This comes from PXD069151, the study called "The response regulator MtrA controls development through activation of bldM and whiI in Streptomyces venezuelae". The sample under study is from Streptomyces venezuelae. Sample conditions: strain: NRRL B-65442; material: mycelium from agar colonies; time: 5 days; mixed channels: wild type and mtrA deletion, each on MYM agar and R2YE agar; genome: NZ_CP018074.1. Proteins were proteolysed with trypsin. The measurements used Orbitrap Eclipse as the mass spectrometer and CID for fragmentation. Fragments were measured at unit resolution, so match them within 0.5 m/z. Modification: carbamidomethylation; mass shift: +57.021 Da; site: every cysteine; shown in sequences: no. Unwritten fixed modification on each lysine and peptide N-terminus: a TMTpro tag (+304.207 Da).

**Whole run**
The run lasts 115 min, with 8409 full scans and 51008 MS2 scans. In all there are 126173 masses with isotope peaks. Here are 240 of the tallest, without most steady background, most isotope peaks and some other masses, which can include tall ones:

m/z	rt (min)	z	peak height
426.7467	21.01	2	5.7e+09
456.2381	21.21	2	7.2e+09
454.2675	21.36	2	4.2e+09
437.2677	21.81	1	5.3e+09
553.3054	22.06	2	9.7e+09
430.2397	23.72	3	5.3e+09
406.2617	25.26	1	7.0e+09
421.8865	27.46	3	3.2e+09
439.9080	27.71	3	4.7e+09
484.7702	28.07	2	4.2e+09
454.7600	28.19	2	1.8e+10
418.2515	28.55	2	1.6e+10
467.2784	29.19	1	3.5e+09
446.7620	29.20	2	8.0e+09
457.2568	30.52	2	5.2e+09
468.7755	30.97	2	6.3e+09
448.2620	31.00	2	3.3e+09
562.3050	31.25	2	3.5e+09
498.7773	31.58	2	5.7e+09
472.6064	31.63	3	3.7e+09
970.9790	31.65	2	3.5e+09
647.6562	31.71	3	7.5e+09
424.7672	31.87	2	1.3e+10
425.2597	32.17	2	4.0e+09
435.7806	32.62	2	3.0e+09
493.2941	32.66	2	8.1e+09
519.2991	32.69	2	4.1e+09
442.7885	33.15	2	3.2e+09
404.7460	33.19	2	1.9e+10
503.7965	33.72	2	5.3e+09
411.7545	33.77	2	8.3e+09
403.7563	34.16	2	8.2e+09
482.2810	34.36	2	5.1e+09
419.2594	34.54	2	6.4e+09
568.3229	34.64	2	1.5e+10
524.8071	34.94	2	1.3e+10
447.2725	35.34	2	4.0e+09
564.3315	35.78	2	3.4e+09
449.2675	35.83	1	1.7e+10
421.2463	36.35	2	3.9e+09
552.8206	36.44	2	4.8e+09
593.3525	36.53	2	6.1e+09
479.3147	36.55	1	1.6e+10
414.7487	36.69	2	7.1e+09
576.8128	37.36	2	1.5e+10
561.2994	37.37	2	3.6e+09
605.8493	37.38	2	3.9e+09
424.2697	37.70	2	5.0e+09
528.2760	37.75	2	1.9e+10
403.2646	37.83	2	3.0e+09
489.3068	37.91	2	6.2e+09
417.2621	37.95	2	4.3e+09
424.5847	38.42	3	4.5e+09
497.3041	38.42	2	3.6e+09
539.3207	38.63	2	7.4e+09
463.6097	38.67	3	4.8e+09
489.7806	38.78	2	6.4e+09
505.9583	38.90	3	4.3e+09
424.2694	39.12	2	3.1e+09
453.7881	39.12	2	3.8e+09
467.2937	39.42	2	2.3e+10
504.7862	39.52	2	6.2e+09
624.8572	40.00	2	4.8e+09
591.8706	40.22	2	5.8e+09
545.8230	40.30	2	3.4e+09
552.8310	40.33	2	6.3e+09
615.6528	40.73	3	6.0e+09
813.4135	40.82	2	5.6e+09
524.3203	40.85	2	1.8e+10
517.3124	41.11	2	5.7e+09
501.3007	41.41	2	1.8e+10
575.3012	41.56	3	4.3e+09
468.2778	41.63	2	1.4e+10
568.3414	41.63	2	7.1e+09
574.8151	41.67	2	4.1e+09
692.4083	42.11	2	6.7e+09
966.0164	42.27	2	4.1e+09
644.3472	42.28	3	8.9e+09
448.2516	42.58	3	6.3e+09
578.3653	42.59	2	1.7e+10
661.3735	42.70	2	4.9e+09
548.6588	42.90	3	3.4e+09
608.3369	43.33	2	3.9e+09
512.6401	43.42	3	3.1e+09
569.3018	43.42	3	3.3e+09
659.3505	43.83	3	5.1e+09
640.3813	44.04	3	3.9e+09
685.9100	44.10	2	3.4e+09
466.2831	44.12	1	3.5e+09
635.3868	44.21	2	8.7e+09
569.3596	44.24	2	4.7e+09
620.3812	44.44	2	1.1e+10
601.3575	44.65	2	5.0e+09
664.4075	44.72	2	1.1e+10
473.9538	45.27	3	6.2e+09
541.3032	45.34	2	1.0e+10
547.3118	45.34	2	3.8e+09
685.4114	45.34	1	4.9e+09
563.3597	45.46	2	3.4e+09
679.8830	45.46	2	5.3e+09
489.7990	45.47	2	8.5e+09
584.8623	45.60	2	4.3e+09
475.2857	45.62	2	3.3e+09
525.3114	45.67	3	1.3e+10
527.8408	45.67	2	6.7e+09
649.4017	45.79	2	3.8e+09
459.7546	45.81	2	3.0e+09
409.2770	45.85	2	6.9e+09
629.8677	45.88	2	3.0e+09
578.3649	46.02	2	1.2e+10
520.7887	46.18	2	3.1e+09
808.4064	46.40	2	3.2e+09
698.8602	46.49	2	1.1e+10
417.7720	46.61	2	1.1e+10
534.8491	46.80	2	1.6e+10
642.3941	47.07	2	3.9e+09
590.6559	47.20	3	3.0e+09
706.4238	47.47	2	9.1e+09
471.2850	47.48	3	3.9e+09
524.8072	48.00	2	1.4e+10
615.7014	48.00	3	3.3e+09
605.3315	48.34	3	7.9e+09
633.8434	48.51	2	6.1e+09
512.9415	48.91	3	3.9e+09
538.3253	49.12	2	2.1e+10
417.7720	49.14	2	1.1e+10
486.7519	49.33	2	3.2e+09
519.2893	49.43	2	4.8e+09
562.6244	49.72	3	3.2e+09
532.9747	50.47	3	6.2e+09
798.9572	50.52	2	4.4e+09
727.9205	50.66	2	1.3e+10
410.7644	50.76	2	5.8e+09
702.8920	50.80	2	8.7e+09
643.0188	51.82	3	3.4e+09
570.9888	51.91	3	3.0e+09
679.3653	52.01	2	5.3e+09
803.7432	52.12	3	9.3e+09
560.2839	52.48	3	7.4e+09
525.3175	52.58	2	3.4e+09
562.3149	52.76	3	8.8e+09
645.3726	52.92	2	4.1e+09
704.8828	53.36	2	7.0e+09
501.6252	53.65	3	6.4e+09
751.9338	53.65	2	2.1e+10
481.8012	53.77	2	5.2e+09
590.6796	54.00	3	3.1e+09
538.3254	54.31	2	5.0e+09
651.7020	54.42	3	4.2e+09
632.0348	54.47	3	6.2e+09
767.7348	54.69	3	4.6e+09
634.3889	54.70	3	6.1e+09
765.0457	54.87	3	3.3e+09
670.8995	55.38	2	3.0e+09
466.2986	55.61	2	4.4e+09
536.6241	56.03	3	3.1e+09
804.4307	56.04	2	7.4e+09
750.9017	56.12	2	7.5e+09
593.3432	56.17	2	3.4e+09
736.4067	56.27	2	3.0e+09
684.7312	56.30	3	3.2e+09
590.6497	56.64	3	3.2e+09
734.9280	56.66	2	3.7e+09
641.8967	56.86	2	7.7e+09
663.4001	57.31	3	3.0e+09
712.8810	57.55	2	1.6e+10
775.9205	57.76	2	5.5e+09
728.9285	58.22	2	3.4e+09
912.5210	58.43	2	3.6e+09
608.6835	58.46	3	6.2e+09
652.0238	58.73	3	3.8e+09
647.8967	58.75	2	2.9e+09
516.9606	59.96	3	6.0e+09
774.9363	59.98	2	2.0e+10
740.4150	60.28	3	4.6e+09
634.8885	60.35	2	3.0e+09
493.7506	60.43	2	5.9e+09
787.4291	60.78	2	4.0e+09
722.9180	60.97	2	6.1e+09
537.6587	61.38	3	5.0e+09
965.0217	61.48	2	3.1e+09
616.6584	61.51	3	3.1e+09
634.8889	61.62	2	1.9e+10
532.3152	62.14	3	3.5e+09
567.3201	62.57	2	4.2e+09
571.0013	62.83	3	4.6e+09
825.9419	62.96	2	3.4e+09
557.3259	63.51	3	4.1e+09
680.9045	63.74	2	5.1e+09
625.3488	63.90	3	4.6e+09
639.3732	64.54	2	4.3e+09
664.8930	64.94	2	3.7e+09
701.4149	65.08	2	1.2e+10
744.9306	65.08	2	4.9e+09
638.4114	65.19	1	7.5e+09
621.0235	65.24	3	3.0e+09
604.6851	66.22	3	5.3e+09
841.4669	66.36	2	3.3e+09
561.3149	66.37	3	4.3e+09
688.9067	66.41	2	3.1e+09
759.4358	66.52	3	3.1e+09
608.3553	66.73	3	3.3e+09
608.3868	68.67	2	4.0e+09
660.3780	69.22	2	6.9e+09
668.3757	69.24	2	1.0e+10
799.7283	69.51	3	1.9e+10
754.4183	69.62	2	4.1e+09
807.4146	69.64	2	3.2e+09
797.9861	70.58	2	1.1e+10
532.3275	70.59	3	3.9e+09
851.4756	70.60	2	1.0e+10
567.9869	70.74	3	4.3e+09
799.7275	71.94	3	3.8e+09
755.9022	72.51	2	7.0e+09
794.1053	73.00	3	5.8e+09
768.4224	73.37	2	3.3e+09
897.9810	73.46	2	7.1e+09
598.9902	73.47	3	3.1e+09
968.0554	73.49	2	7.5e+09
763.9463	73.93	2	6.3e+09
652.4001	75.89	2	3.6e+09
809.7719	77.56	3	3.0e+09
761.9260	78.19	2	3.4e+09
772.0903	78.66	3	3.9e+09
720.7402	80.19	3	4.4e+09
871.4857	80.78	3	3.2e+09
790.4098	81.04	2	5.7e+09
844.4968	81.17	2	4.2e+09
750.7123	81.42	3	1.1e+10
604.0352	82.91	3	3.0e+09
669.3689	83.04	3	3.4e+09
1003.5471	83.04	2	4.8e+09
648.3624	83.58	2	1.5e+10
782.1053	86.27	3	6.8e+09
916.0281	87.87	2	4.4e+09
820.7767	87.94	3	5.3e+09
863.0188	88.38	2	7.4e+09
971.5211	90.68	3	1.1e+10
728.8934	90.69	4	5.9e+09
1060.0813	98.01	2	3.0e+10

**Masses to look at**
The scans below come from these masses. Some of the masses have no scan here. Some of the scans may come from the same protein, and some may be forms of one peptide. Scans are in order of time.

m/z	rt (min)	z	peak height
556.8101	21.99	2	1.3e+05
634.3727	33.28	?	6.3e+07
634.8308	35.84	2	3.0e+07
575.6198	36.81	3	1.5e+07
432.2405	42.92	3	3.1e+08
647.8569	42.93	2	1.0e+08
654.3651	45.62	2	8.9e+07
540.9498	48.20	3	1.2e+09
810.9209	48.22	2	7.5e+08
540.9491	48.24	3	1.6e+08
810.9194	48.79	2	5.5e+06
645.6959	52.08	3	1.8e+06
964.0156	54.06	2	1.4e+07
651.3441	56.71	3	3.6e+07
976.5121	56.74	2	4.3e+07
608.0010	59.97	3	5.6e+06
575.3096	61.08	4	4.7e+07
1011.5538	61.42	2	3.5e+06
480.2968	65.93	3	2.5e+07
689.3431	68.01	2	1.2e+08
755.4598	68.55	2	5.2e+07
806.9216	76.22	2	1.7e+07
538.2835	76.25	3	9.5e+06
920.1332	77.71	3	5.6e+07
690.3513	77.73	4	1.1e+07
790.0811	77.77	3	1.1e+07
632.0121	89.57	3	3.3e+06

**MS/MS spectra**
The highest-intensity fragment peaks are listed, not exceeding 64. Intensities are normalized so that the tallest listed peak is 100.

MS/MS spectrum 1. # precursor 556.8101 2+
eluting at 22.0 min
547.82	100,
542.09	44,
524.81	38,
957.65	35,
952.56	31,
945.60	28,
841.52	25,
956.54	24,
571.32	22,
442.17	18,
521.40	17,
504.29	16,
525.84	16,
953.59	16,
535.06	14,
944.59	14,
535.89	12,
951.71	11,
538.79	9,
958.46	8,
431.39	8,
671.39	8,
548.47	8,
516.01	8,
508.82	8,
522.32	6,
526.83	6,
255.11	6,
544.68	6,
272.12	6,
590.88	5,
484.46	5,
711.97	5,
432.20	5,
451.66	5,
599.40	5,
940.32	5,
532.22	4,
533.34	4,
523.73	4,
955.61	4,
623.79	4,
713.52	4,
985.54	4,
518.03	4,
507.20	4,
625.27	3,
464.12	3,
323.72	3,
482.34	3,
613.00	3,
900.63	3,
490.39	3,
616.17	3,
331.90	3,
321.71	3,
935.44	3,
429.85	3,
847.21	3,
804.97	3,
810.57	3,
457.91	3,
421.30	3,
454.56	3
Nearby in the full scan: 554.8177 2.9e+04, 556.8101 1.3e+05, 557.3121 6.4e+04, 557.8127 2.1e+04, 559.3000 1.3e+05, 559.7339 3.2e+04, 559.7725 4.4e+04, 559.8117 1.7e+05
Ion assignments: y2-NH3+ = 255.11, y2+ = 272.12, b1+ = 442.17, y5+ = 542.09, precursor-H2O++ = 547.82, b2+ = 571.32, y6+ = 671.39, b4+ = 713.52, b5+ = 841.52
Plausible peptides:
1. HEAAQPR (confidence 70%)
2. something else (confidence 30%)
Source protein: Phosphatase (DEJ50_16970, A0A5P2D267), if the peptide is right

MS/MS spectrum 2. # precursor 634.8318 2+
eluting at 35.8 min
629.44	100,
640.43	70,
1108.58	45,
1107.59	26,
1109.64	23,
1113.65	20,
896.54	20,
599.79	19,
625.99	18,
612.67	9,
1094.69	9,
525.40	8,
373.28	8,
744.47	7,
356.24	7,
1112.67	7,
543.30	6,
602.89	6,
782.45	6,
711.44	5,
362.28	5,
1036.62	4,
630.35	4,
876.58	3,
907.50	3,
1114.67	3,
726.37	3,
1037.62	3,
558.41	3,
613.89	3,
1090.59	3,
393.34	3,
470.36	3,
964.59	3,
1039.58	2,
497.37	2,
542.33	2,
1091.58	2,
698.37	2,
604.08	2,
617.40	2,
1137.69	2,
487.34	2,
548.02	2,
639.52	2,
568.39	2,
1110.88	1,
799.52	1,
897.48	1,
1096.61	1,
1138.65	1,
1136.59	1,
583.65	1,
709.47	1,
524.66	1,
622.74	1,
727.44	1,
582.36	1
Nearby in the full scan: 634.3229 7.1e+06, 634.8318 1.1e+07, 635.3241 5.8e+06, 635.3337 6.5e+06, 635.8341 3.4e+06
Ion assignments: y3-NH3+ = 356.24, b1+ = 362.28, y3+ = 373.28, y4-NH3+ = 470.36, a2+ = 497.37, b2+ = 525.40, y5+ = 558.41, precursor-H2O++ = 625.99, y6+ = 629.44, y6+ isotope = 630.35, b3+ = 640.43, b4+ = 711.44, y7-H2O+ = 726.37, y7+ = 744.47, b5+ = 782.45, b6+ = 896.54, b6+ isotope = 897.48, y8+ = 907.50, b8+ = 1094.69
Plausible peptides:
1. GYDAANPTR (confidence 99%)
Source protein: Phosphatase (DEJ50_16970, A0A5P2D267)

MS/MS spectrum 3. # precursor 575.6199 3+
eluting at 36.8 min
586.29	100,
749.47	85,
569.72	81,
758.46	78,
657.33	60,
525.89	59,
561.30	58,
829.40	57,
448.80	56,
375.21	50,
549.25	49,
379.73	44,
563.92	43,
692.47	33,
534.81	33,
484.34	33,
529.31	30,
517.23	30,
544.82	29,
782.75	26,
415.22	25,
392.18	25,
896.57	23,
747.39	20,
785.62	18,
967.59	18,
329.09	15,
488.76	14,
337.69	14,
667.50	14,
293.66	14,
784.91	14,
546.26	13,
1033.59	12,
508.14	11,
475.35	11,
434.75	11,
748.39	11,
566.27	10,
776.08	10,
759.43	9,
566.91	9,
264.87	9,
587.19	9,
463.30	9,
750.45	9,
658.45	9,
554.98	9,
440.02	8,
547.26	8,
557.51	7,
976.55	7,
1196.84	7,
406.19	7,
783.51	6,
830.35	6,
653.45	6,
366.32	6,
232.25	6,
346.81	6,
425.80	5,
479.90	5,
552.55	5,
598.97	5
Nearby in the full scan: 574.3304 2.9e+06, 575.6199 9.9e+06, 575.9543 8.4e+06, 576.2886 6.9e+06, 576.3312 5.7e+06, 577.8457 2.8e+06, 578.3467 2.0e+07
Ion assignments: y2+ = 232.25, y5++ = 293.66, y6++ = 329.09, b4++ = 346.81, y3-NH3+ or b5++ = 375.21, y7++ = 379.73, y3+ = 392.18, y8-H2O++ = 406.19, y8++ = 415.22, b2+ = 463.30, b7-H2O++ = 475.35, y9-H2O++ = 479.90, b7++ = 484.34, y9++ = 488.76, y10++ = 517.23, b8-H2O++ = 525.89, y4+ = 529.31, b8++ = 534.81, b9-H2O++ = 561.30, precursor-H2O+++ = 569.72, y5+ = 586.29, y5+ isotope = 587.19, b10++ = 598.97, y6+ = 657.33, y6+ isotope = 658.45, b11++ = 667.50, b4+ = 692.47, b12++ = 747.39, b5+ = 749.47, b5+ isotope = 750.45, y7+ = 758.46, y7+ isotope = 759.43, b13++ = 776.08, y8+ = 829.40, y8+ isotope = 830.35, b6+ = 896.57, b7+ = 967.59, y9+ = 976.55, y10+ = 1033.59, b10+ = 1196.84
Plausible peptides:
1. GTTQGFATAGHCGR (confidence 99%)
Source protein: Serine protease (DEJ46_03145, A0A5P2AKU0)

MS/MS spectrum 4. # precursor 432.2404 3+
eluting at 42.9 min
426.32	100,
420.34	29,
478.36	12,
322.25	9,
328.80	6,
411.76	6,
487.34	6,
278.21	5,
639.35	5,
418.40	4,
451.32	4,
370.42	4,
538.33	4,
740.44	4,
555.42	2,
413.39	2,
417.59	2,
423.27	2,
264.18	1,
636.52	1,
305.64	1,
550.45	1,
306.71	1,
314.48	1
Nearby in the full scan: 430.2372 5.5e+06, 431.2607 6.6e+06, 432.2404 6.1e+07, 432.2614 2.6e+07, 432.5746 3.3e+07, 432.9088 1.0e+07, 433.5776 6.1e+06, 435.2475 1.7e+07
Ion assignments: b2++ = 278.21, y2+ = 322.25, b3++ = 328.80, b4-H2O++ = 370.42, b1+ = 418.40, precursor-H2O+++ = 426.32, y3+ = 451.32, b6-H2O++ = 478.36, b6++ = 487.34, y4+ = 538.33, b2+ = 555.42, y5+ = 639.35, y6+ = 740.44
Plausible peptides:
1. LHTTSEFR (confidence 90%)
Source protein: Phosphatase (DEJ50_16970, A0A5P2D267)

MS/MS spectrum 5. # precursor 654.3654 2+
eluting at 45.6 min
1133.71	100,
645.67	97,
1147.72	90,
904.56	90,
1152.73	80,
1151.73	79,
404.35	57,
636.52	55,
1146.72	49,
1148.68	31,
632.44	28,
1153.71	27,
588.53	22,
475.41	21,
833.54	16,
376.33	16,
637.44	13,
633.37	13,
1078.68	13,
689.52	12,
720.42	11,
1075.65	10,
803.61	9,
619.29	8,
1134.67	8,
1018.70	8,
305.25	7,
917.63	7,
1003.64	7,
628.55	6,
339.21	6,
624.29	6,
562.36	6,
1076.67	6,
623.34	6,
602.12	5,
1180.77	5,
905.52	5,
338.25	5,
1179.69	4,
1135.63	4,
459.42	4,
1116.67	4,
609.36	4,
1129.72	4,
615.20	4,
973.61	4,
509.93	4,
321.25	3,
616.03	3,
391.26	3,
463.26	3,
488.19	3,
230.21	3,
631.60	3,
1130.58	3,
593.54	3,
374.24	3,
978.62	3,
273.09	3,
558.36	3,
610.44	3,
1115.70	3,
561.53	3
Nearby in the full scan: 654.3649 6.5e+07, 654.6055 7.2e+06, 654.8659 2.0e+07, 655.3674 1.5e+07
Ion assignments: y3-NH3+ = 374.24, a1+ = 376.33, y3+ = 391.26, b1+ = 404.35, b2+ = 475.41, b3+ = 588.53, y5+ = 619.29, precursor-H2O++ = 645.67, b4+ = 689.52, y6+ = 720.42, b5+ = 803.61, y7+ = 833.54, y8+ = 904.56, y8+ isotope = 905.52, b6+ = 917.63, b7+ = 1018.70, b8-H2O+ = 1115.70, b8-NH3+ = 1116.67, b8+ = 1133.71, b8+ isotope = 1134.67
Plausible peptides:
1. VALTNNTDR (confidence 99%)
Source protein: Phosphatase (DEJ50_16970, A0A5P2D267)

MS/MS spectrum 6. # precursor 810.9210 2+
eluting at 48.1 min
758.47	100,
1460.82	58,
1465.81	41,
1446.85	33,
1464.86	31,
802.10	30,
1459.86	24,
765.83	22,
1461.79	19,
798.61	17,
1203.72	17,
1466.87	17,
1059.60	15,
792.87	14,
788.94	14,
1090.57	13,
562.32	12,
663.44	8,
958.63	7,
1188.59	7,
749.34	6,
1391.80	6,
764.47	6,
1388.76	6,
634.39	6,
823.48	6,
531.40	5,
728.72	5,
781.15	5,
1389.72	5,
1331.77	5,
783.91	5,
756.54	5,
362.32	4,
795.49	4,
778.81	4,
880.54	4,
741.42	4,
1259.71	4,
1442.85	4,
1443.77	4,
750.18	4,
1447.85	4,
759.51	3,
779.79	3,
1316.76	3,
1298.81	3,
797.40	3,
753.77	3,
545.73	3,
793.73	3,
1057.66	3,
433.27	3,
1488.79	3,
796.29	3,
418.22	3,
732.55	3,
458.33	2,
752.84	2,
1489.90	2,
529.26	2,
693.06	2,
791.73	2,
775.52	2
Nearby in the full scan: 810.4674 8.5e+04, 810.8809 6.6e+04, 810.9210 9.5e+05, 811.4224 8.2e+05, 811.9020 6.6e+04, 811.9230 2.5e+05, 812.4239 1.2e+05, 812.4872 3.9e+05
Ion assignments: b1+ = 362.32, y3+ = 418.22, b2+ = 433.27, y4+ = 531.40, b3+ = 562.32, b4+ = 663.44, y6+ = 741.42, a5+ = 795.49, y7+ = 798.61, precursor-H2O++ = 802.10, b5+ = 823.48, b6+ = 880.54, y8+ = 958.63, y9+ = 1059.60, b8+ = 1090.57, y10+ = 1188.59, b9+ = 1203.72, y11+ = 1259.71, b10+ = 1331.77, b11+ = 1446.85, b11+ isotope = 1447.85
Plausible peptides:
1. GAETCGPIIQDR (confidence 99%)
Source protein: a variant or close relative of Phosphatase (DEJ50_16970, A0A5P2D267)

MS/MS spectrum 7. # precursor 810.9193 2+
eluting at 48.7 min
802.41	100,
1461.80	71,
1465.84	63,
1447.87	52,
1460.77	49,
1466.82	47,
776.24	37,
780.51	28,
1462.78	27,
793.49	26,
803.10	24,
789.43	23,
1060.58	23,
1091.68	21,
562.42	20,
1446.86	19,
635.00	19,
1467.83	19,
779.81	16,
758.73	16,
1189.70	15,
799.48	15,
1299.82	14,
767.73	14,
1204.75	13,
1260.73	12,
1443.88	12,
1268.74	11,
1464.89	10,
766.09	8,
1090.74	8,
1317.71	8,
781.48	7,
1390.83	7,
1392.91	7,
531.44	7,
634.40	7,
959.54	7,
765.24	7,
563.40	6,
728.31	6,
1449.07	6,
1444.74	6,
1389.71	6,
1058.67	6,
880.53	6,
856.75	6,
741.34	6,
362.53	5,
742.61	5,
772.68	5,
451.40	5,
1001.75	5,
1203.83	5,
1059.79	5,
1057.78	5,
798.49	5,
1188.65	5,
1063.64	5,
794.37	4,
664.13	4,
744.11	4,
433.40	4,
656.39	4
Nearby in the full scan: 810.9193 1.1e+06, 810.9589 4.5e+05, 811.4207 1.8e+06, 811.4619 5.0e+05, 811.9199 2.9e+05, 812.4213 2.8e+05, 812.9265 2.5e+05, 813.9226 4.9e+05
Same precursor as scan 6. Shared peaks include scan 6's b6+, b8+, b9+, b11+, y4+, y6+, y7+ and y10+.
Ion assignments: b2+ = 433.40, y4+ = 531.44, b3+ = 562.42, b3+ isotope = 563.40, y6+ = 741.34, y7-H2O+ = 780.51, y7+ = 798.49, b6+ = 880.53, b7-H2O+ = 959.54, b8+ = 1090.74, y10+ = 1188.65, b9+ = 1203.83, b11+ = 1446.86
Plausible peptides:
1. GAETCGPIIQDR (confidence 99%)
Source protein: a variant or close relative of Phosphatase (DEJ50_16970, A0A5P2D267)

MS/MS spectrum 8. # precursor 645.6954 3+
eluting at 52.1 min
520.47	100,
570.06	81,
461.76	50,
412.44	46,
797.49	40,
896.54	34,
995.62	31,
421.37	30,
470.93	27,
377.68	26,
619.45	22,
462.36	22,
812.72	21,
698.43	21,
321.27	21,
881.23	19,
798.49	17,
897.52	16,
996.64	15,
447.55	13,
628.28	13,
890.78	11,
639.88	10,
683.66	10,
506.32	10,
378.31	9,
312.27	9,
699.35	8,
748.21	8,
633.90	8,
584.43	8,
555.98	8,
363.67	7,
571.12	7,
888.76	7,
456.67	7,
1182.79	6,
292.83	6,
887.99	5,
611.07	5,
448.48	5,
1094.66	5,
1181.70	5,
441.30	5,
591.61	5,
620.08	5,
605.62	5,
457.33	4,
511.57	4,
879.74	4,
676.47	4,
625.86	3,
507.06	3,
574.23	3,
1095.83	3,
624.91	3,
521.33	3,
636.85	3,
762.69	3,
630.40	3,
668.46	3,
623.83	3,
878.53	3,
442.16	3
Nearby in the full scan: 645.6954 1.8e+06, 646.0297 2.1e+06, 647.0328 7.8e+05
Ion assignments: b3++ = 292.83, y2+ = 312.27, b4++ = 321.27, b5++ = 377.68, b6++ = 421.37, y3+ = 441.30, b7-H2O++ = 461.76, b7++ = 470.93, b8++ = 520.47, b9++ = 570.06, b3+ = 584.43, y10++ = 591.61, b10++ = 619.45, precursor-H2O+++ = 639.88, y12++ = 676.47, b11++ = 683.66, y5+ = 698.43, y5+ isotope = 699.35, b12++ = 748.21, y6+ = 797.49, y6+ isotope = 798.49, b13++ = 812.72, y7-H2O+ = 878.53, b14++ = 881.23, y7+ = 896.54, y7+ isotope = 897.52, y8+ = 995.62, y8+ isotope = 996.64, y9+ = 1094.66, y9+ isotope = 1095.83, y10+ = 1181.70
Plausible peptides:
1. AAHGLSVVVVQEEHR (confidence 99%)
Source protein: a variant or close relative of Phosphatase (DEJ50_16970, A0A5P2D267)

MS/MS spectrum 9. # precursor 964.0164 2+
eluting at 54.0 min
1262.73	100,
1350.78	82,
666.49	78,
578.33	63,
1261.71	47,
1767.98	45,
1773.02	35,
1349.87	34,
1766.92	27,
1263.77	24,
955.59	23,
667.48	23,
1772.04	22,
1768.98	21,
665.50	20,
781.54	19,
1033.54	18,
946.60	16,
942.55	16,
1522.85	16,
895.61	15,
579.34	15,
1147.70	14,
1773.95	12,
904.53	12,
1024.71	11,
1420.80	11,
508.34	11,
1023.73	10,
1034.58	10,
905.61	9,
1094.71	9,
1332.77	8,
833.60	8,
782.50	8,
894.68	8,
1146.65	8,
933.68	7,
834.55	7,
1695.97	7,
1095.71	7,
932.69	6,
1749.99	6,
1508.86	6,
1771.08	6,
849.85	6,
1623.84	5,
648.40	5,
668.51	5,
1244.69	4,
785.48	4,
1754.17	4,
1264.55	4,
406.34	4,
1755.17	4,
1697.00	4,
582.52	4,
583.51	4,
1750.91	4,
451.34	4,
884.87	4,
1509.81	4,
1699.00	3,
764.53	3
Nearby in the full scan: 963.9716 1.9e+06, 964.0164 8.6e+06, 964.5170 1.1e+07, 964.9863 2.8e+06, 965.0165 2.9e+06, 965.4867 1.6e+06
Ion assignments: b1+ = 406.34, y1+ = 451.34, y2+ = 508.34, b3+ = 578.33, b3+ isotope = 579.34, b4+ = 665.50, y4+ = 666.49, y4+ isotope = 667.48, y5-NH3+ = 764.53, y5+ = 781.54, y5+ isotope = 782.50, b6+ = 833.60, y6+ = 894.68, b7+ = 904.53, y7+ = 1023.73, b8+ = 1033.54, b8+ isotope = 1034.58, y8+ = 1094.71, y8+ isotope = 1095.71, b9+ = 1146.65, y9-H2O+ = 1147.70, b10+ = 1261.71, y10+ = 1262.73, y10+ isotope = 1263.77, y11-NH3+ = 1332.77, y11+ = 1349.87
Plausible peptides:
1. TGDSPAAEIDGTGK (confidence 60%)
2. TGDSPAAELDGTGK (confidence 35%)
Leucine and isoleucine cannot be told apart here.
Source protein: Phosphatase (DEJ50_16970, A0A5P2D267)

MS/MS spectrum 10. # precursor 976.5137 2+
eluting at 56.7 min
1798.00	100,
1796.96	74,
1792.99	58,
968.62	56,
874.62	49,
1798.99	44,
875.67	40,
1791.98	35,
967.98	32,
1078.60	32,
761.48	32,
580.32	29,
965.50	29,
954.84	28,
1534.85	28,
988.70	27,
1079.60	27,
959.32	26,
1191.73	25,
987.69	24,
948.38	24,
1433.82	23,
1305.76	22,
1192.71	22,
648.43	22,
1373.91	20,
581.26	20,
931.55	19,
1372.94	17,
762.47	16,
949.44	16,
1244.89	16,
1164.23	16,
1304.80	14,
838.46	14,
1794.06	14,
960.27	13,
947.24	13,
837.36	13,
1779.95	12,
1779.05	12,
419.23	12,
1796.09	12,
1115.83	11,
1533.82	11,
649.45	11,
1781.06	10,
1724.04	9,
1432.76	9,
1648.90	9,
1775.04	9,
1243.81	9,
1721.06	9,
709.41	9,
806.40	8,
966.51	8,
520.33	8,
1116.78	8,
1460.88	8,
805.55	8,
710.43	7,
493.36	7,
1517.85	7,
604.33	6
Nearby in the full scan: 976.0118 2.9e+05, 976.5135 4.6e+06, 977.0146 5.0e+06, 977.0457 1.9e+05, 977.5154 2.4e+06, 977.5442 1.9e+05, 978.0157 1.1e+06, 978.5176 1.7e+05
Ion assignments: y4+ = 493.36, b2+ = 520.33, y5+ = 580.32, b3+ = 648.43, b3+ isotope = 649.45, y6+ = 709.41, b4+ = 761.48, b4+ isotope = 762.47, y7+ = 837.36, b5+ = 874.62, y8+ = 965.50, y8+ isotope = 966.51, precursor-H2O++ = 967.98, b6+ = 987.69, y9+ = 1078.60, y9+ isotope = 1079.60, b7+ = 1115.83, b7+ isotope = 1116.78, y10+ = 1191.73, y10+ isotope = 1192.71, b8+ = 1243.81, y11+ = 1304.80, b9+ = 1372.94, y12+ = 1432.76, y13+ = 1533.82
Plausible peptides:
1. NTQLLLQQESGTCR (confidence 99%)
Source protein: methylmalonyl-CoA mutase (DEJ50_07600, A0A5P2D3K3)

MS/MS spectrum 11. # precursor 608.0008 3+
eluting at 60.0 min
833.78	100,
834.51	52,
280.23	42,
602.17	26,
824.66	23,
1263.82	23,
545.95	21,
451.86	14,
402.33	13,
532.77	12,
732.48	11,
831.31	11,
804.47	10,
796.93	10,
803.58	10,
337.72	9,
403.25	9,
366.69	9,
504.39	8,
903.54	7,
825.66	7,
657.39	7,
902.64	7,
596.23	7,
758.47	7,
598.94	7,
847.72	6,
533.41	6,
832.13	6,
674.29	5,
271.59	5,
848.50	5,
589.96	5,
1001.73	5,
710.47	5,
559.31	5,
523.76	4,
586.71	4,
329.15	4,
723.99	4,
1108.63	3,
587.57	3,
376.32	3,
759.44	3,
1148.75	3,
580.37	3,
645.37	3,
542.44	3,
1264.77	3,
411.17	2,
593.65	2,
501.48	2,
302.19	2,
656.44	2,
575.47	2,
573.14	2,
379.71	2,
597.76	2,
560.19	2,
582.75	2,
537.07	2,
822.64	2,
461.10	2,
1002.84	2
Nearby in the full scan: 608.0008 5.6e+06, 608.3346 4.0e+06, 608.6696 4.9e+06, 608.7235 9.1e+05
Ion assignments: y5++ = 280.23, y6++ = 337.72, b1+ = 376.32, y7-H2O++ or b6++ = 402.33, y4+ = 403.25, b7++ or y8-H2O++ = 451.86, b3+ = 504.39, y5-NH3+ = 542.44, y10++ = 545.95, y5+ = 559.31, y5+ isotope = 560.19, y6-H2O+ = 656.44, y6-NH3+ = 657.39, b11++ = 710.47, y14++ = 723.99, b5+ = 732.48, b6+ = 803.58, y7-NH3+ = 804.47, b14++ = 824.66, b7+ = 902.64, y8-NH3+ = 903.54, b8+ = 1001.73, b8+ isotope = 1002.84, b9+ = 1148.75, b10+ = 1263.82, b10+ isotope = 1264.77
Plausible peptides:
1. AAGVEAVVFDRGGNR (confidence 99%)
Source protein: Large ribosomal subunit protein uL18 (rplR, A0A5P2AS18)

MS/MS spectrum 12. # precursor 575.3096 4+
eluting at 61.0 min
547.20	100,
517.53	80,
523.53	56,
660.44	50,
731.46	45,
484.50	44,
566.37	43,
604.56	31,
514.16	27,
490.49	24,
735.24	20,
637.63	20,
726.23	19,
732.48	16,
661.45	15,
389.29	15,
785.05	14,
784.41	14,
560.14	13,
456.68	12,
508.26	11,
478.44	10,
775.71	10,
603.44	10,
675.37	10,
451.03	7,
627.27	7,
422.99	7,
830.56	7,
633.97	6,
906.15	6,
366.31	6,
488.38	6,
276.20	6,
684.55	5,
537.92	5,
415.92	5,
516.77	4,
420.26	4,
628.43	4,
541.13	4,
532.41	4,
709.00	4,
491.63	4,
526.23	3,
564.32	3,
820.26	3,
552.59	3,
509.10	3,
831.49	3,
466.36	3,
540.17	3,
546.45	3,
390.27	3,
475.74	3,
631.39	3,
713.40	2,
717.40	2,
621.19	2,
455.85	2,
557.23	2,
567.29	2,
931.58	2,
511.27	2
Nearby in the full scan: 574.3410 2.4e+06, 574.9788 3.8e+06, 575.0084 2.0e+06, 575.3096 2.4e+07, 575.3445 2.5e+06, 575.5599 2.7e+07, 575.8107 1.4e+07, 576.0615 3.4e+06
Ion assignments: none
Plausible peptides: not identified

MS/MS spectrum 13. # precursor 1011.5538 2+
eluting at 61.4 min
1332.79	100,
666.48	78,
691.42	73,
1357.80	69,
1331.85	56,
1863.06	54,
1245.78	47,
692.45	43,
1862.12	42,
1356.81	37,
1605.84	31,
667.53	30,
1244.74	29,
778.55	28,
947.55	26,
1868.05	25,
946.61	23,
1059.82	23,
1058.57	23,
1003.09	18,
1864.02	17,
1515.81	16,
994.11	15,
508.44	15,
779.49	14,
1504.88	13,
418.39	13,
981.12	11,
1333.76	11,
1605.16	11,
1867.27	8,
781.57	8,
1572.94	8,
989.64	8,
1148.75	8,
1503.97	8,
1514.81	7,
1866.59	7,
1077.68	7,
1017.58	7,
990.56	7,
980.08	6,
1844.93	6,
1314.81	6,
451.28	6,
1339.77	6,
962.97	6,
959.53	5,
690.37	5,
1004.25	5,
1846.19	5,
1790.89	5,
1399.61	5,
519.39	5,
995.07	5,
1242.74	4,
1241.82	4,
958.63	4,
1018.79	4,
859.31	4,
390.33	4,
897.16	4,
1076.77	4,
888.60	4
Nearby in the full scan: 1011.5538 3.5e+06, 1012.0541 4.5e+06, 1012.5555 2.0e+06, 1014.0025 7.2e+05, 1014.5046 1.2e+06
Ion assignments: a1+ = 390.33, b1+ = 418.39, y1+ = 451.28, y2+ = 508.44, b2+ = 519.39, y4+ = 666.48, y4+ isotope = 667.53, b4+ = 691.42, b4+ isotope = 692.45, b5+ = 778.55, b5+ isotope = 779.49, y5+ = 781.57, b7+ = 946.61, a8+ = 989.64, b8+ = 1017.58, y8-H2O+ = 1058.57, y8+ = 1076.77, b10+ = 1241.82, y10+ = 1244.74, y11-NH3+ = 1314.81, y11+ = 1331.85, b11-NH3+ = 1339.77, b11+ = 1356.81, y13+ = 1503.97, b13+ = 1514.81
Plausible peptides:
1. LTGDSPAAE(-18.01)IDGTGK (confidence 50%)
2. LTGDSPAAE(-18.01)LDGTGK (confidence 30%)
3. something else (confidence 20%)
Leucine and isoleucine cannot be told apart here.
Source protein: Phosphatase (DEJ50_16970, A0A5P2D267)

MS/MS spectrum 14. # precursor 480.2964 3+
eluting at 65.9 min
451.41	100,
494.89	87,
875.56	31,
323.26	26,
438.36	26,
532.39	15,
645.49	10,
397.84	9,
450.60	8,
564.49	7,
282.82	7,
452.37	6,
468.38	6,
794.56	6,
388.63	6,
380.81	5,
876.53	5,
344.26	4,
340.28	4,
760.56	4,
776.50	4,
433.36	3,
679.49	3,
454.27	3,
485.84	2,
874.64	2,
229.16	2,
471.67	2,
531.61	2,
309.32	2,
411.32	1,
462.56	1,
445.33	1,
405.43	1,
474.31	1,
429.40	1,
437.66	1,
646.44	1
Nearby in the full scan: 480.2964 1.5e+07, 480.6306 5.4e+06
Ion assignments: y2++ = 282.82, b3++ = 323.26, y3++ = 340.28, b4++ = 380.81, y4++ = 397.84, b5++ = 438.36, y1+ = 451.41, y1+ isotope = 452.37, y5++ = 454.27, b6-H2O++ = 485.84, b6++ = 494.89, b2+ = 532.39, y2+ = 564.49, b3+ = 645.49, b3+ isotope = 646.44, y3+ = 679.49, b4+ = 760.56, y4-H2O+ = 776.50, y4+ = 794.56, b5+ = 875.56, b5+ isotope = 876.53
Plausible peptides:
1. QVIDDLK (confidence 50%)
2. QVIDDIK (confidence 50%)
Leucine and isoleucine cannot be told apart here.
Source protein: Large ribosomal subunit protein uL18 (rplR, A0A5P2AS18)

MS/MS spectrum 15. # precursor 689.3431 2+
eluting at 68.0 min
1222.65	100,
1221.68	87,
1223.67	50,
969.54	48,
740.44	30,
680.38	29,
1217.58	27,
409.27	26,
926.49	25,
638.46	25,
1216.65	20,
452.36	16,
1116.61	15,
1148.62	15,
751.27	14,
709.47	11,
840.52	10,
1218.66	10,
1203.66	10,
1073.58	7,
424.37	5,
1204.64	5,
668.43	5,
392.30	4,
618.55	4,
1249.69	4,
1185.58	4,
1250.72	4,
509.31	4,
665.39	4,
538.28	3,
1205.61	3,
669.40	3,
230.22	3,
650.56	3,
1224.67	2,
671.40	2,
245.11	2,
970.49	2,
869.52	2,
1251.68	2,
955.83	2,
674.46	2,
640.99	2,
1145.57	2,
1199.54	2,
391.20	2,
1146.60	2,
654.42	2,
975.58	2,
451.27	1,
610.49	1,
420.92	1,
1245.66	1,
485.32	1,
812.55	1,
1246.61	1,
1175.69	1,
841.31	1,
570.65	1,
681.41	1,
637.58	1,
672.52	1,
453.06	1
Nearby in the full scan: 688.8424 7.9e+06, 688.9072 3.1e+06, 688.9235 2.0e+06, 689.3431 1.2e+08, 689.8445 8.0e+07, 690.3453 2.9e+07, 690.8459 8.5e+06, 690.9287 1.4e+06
Ion assignments: y2-NH3+ = 245.11, y3-NH3+ = 392.30, y3+ = 409.27, a1+ = 424.37, b1+ = 452.36, b2+ = 509.31, y4+ = 538.28, b3+ = 638.46, precursor-H2O++ = 680.38, b4+ = 709.47, y6+ = 740.44, b5+ = 840.52, y8+ = 926.49, b6+ = 969.54, b6+ isotope = 970.49, b7+ = 1116.61, b8-H2O+ = 1185.58, b8+ = 1203.66, b8+ isotope = 1204.64
Plausible peptides:
1. FGEAMEFSR (confidence 99%)
Source protein: 1-acyl-sn-glycerol-3-phosphate acyltransferase (DEJ50_27285, A0A5P2D8Y1)

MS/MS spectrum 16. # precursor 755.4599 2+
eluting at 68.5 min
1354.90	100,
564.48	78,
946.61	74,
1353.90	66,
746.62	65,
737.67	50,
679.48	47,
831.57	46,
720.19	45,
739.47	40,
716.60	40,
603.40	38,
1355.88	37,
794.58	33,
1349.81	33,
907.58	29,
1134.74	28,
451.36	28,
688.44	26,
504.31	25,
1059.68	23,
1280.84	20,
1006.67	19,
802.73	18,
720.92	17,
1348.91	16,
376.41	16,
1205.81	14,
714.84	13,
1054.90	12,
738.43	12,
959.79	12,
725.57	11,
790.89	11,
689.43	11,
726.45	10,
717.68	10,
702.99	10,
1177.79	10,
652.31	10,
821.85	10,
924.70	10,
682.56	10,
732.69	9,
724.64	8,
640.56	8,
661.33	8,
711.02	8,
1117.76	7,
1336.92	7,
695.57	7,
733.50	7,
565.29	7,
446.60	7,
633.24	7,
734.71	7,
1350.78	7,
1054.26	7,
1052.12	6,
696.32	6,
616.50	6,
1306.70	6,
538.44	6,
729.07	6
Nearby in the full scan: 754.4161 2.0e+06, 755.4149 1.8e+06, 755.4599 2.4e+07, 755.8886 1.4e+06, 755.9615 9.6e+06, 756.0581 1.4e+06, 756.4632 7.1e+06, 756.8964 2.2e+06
Ion assignments: b1+ = 376.41, y1+ = 451.36, b2+ = 504.31, y2+ = 564.48, y2+ isotope = 565.29, b3+ = 603.40, y3+ = 679.48, b4+ = 716.60, b4+ isotope = 717.68, precursor-H2O++ = 746.62, y4+ = 794.58, b5+ = 831.57, y5+ = 907.58, b6+ = 946.61, y6+ = 1006.67, b7+ = 1059.68, y7-NH3+ = 1117.76, y7+ = 1134.74
Plausible peptides:
1. AQVIDDLK (confidence 50%)
2. AQVIDDIK (confidence 50%)
Leucine and isoleucine cannot be told apart here.
Source protein: Large ribosomal subunit protein uL18 (rplR, A0A5P2AS18)

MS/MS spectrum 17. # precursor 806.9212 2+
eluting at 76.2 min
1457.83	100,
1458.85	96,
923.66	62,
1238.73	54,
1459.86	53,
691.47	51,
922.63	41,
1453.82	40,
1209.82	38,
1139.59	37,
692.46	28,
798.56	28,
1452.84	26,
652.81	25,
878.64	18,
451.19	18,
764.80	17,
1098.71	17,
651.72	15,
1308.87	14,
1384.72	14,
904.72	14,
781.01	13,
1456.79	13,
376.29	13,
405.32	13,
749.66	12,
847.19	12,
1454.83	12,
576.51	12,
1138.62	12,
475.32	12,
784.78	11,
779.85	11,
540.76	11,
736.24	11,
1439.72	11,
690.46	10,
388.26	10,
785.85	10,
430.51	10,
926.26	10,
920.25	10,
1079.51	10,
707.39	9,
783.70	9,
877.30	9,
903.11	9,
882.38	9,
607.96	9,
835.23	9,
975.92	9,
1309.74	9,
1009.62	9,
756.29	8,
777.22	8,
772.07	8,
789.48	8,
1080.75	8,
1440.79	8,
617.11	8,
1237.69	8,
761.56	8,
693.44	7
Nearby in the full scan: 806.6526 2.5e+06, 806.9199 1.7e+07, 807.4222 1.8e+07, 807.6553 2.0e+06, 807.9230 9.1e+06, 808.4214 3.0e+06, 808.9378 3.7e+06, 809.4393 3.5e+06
Ion assignments: b1+ = 376.29, y3-NH3+ = 388.26, y3+ = 405.32, b2+ = 475.32, b3+ = 576.51, b4+ = 691.47, b4+ isotope = 692.46, y6+ = 736.24, b5-NH3+ = 761.56, y7+ = 835.23, y8+ = 922.63, b8+ = 1079.51, y10+ = 1138.62, y11+ = 1237.69
Plausible peptides:
1. AVTDSVMAEVMR (confidence 99%)
Source protein: 1-acyl-sn-glycerol-3-phosphate acyltransferase (DEJ50_27285, A0A5P2D8Y1)

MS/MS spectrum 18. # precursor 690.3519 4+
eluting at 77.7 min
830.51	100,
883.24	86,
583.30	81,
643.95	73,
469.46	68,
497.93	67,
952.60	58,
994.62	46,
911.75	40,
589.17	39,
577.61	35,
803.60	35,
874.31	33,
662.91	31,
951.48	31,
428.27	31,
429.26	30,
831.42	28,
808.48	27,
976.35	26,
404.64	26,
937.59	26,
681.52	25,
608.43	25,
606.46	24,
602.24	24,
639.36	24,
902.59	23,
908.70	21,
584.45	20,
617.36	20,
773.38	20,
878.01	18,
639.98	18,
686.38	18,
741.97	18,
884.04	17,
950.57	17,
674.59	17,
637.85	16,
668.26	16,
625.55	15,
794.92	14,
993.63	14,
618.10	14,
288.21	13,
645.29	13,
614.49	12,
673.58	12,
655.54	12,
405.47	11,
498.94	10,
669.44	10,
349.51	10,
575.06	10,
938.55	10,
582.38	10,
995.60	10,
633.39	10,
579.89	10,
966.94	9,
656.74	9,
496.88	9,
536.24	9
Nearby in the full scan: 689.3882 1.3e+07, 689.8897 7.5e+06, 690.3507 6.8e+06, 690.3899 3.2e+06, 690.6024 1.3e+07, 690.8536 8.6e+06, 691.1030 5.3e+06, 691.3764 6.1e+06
Ion assignments: y2+ = 288.21, y11++ = 577.61, b2+ = 583.30, b2+ isotope = 584.45, y5+ = 589.17, y6+ = 686.38, y7+ = 773.38, b12++ = 803.60, b4+ = 808.48, y8+ = 830.51, y8+ isotope = 831.42, y17++ = 883.24, b14++ = 908.70, y18++ = 911.75, b5+ = 937.59, b5+ isotope = 938.55, y19++ = 976.35, b16++ = 993.63, b6+ = 994.62, b6+ isotope = 995.60
Plausible peptides:
1. YDPQEGPGEVQTPLLGSPADDLR (confidence 90%)
Source protein: Alanine racemase (DEJ46_32030, A0A5P2AZI1)

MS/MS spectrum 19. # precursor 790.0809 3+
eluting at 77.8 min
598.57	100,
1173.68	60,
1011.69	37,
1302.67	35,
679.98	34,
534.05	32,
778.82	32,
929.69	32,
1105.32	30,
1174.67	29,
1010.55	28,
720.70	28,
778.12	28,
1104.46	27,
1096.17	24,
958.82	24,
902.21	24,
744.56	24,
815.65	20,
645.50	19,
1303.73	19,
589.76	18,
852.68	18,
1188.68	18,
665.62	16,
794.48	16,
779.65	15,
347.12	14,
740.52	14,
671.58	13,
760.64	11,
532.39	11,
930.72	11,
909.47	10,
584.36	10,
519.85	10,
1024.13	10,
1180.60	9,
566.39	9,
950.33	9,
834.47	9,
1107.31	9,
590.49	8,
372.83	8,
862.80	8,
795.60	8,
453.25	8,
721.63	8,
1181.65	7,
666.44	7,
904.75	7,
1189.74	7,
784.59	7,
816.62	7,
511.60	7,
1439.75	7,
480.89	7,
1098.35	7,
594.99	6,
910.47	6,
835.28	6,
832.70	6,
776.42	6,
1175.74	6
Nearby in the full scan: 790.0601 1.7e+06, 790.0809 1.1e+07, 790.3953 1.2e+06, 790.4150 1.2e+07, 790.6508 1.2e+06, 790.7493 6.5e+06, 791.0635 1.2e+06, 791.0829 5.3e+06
Ion assignments: b4++ = 372.83, y3+ = 453.25, y11+++ = 480.89, b2+ = 532.39, b7++ = 534.05, y4+ = 566.39, b8++ = 598.57, b3+ = 645.50, b9++ = 679.98, y11++ = 720.70, b4+ = 744.56, y6-H2O+ = 776.42, y6+ = 794.48, y6+ isotope = 795.60, b5+ = 815.65, b5+ isotope = 816.62, b12++ = 852.68, y14++ = 862.80, b13++ = 902.21, y7+ = 909.47, y7+ isotope = 910.47, b6+ = 929.69, b6+ isotope = 930.72, b14++ = 958.82, y8+ = 1010.55, b15++ = 1024.13, y9+ = 1173.68, y9+ isotope = 1174.67, y10+ = 1302.67, y10+ isotope = 1303.73, y11+ = 1439.75
Plausible peptides:
1. QVLVANHEYTDEVLMFR (confidence 99%)
Source protein: a variant or close relative of Phosphatase (DEJ50_16970, A0A5P2D267)

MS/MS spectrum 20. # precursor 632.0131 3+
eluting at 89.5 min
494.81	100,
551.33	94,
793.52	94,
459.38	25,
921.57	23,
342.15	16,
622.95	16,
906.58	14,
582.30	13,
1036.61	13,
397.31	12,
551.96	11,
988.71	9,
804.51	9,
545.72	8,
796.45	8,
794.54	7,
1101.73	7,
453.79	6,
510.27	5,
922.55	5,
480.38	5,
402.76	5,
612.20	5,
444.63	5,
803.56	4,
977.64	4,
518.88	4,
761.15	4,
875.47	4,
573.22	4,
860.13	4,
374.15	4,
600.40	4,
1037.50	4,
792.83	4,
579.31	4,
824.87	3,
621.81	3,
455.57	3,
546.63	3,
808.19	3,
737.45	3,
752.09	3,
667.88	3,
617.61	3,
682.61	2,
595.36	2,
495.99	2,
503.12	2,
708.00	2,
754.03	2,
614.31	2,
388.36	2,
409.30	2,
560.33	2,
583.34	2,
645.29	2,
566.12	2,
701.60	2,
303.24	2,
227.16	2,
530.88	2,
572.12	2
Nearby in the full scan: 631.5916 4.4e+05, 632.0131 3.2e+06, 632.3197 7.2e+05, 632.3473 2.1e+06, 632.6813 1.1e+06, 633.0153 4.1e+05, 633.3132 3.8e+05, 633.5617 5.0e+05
Ion assignments: y7++ = 397.31, y8++ = 453.79, b6++ = 459.38, y4+ = 480.38, b7++ = 494.81, y10++ = 545.72, b8++ = 551.33, y5+ = 595.36, b11++ = 708.00, y7+ = 793.52, y7+ isotope = 794.54, b5+ = 804.51, y8+ = 906.58, y9+ = 977.64, b7+ = 988.71, b8+ = 1101.73
Plausible peptides:
1. ALDEALALPTDFSAR (confidence 90%)
Source protein: methylmalonyl-CoA mutase (DEJ50_07600, A0A5P2D3K3)

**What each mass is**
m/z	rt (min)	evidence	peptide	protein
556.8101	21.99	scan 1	HEAAQPR (uncertain)	Phosphatase (A0A5P2D267), if the peptide is right
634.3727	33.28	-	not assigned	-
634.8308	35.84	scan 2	GYDAANPTR	Phosphatase (A0A5P2D267)
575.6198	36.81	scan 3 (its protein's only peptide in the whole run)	GTTQGFATAGHCGR	Serine protease (A0A5P2AKU0) (rests on one peptide)
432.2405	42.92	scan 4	LHTTSEFR	Phosphatase (A0A5P2D267)
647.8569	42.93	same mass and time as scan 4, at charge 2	LHTTSEFR	Phosphatase (A0A5P2D267)
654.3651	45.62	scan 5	VALTNNTDR	Phosphatase (A0A5P2D267)
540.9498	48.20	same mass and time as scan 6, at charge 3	GAETCGPIIQDR	a variant or close relative of Phosphatase (A0A5P2D267)
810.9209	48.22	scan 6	GAETCGPIIQDR	a variant or close relative of Phosphatase (A0A5P2D267)
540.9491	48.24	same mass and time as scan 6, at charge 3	GAETCGPIIQDR	a variant or close relative of Phosphatase (A0A5P2D267)
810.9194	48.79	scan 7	GAETCGPIIQDR	a variant or close relative of Phosphatase (A0A5P2D267)
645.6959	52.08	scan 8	AAHGLSVVVVQEEHR	a variant or close relative of Phosphatase (A0A5P2D267)
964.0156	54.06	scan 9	TGDSPAAEIDGTGK (I or L uncertain)	Phosphatase (A0A5P2D267)
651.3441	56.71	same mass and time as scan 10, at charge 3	NTQLLLQQESGTCR	methylmalonyl-CoA mutase (A0A5P2D3K3)
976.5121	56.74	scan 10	NTQLLLQQESGTCR	methylmalonyl-CoA mutase (A0A5P2D3K3)
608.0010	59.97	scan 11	AAGVEAVVFDRGGNR	rplR
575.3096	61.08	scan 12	not assigned	-
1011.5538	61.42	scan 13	LTGDSPAAE(-18.01)IDGTGK (I or L uncertain)	Phosphatase (A0A5P2D267)
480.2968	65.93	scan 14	QVIDDLK (I or L uncertain)	rplR
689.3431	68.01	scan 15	FGEAMEFSR	1-acyl-sn-glycerol-3-phosphate acyltransferase (A0A5P2D8Y1)
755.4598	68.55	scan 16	AQVIDDLK (I or L uncertain)	rplR
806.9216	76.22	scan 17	AVTDSVMAEVMR	1-acyl-sn-glycerol-3-phosphate acyltransferase (A0A5P2D8Y1)
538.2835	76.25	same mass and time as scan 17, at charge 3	AVTDSVMAEVMR	1-acyl-sn-glycerol-3-phosphate acyltransferase (A0A5P2D8Y1)
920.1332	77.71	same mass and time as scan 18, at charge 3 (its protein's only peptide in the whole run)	YDPQEGPGEVQTPLLGSPADDLR	Alanine racemase (A0A5P2AZI1) (rests on one peptide)
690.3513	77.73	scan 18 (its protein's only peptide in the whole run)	YDPQEGPGEVQTPLLGSPADDLR	Alanine racemase (A0A5P2AZI1) (rests on one peptide)
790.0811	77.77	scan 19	QVLVANHEYTDEVLMFR	a variant or close relative of Phosphatase (A0A5P2D267)
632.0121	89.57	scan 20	ALDEALALPTDFSAR	methylmalonyl-CoA mutase (A0A5P2D3K3)

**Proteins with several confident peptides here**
- Scans 2, 4, 5, 6, 7, 8, 9, 13 and 19: 8 peptides of Phosphatase (DEJ50_16970, A0A5P2D267) or of its close relatives. Scan 1 may belong here too.
- Scans 10 and 20: 2 peptides of methylmalonyl-CoA mutase (DEJ50_07600, A0A5P2D3K3). These scans cover residues 371-385 and 389-402 of its 729 residues.
- Scans 11, 14 and 16: 3 peptides of Large ribosomal subunit protein uL18 (rplR, A0A5P2AS18). These scans cover residues 49-56 and 94-108 of its 127 residues.
- Scans 15 and 17: 2 peptides of 1-acyl-sn-glycerol-3-phosphate acyltransferase (DEJ50_27285, A0A5P2D8Y1). These scans cover residues 190-198 and 211-222 of its 240 residues.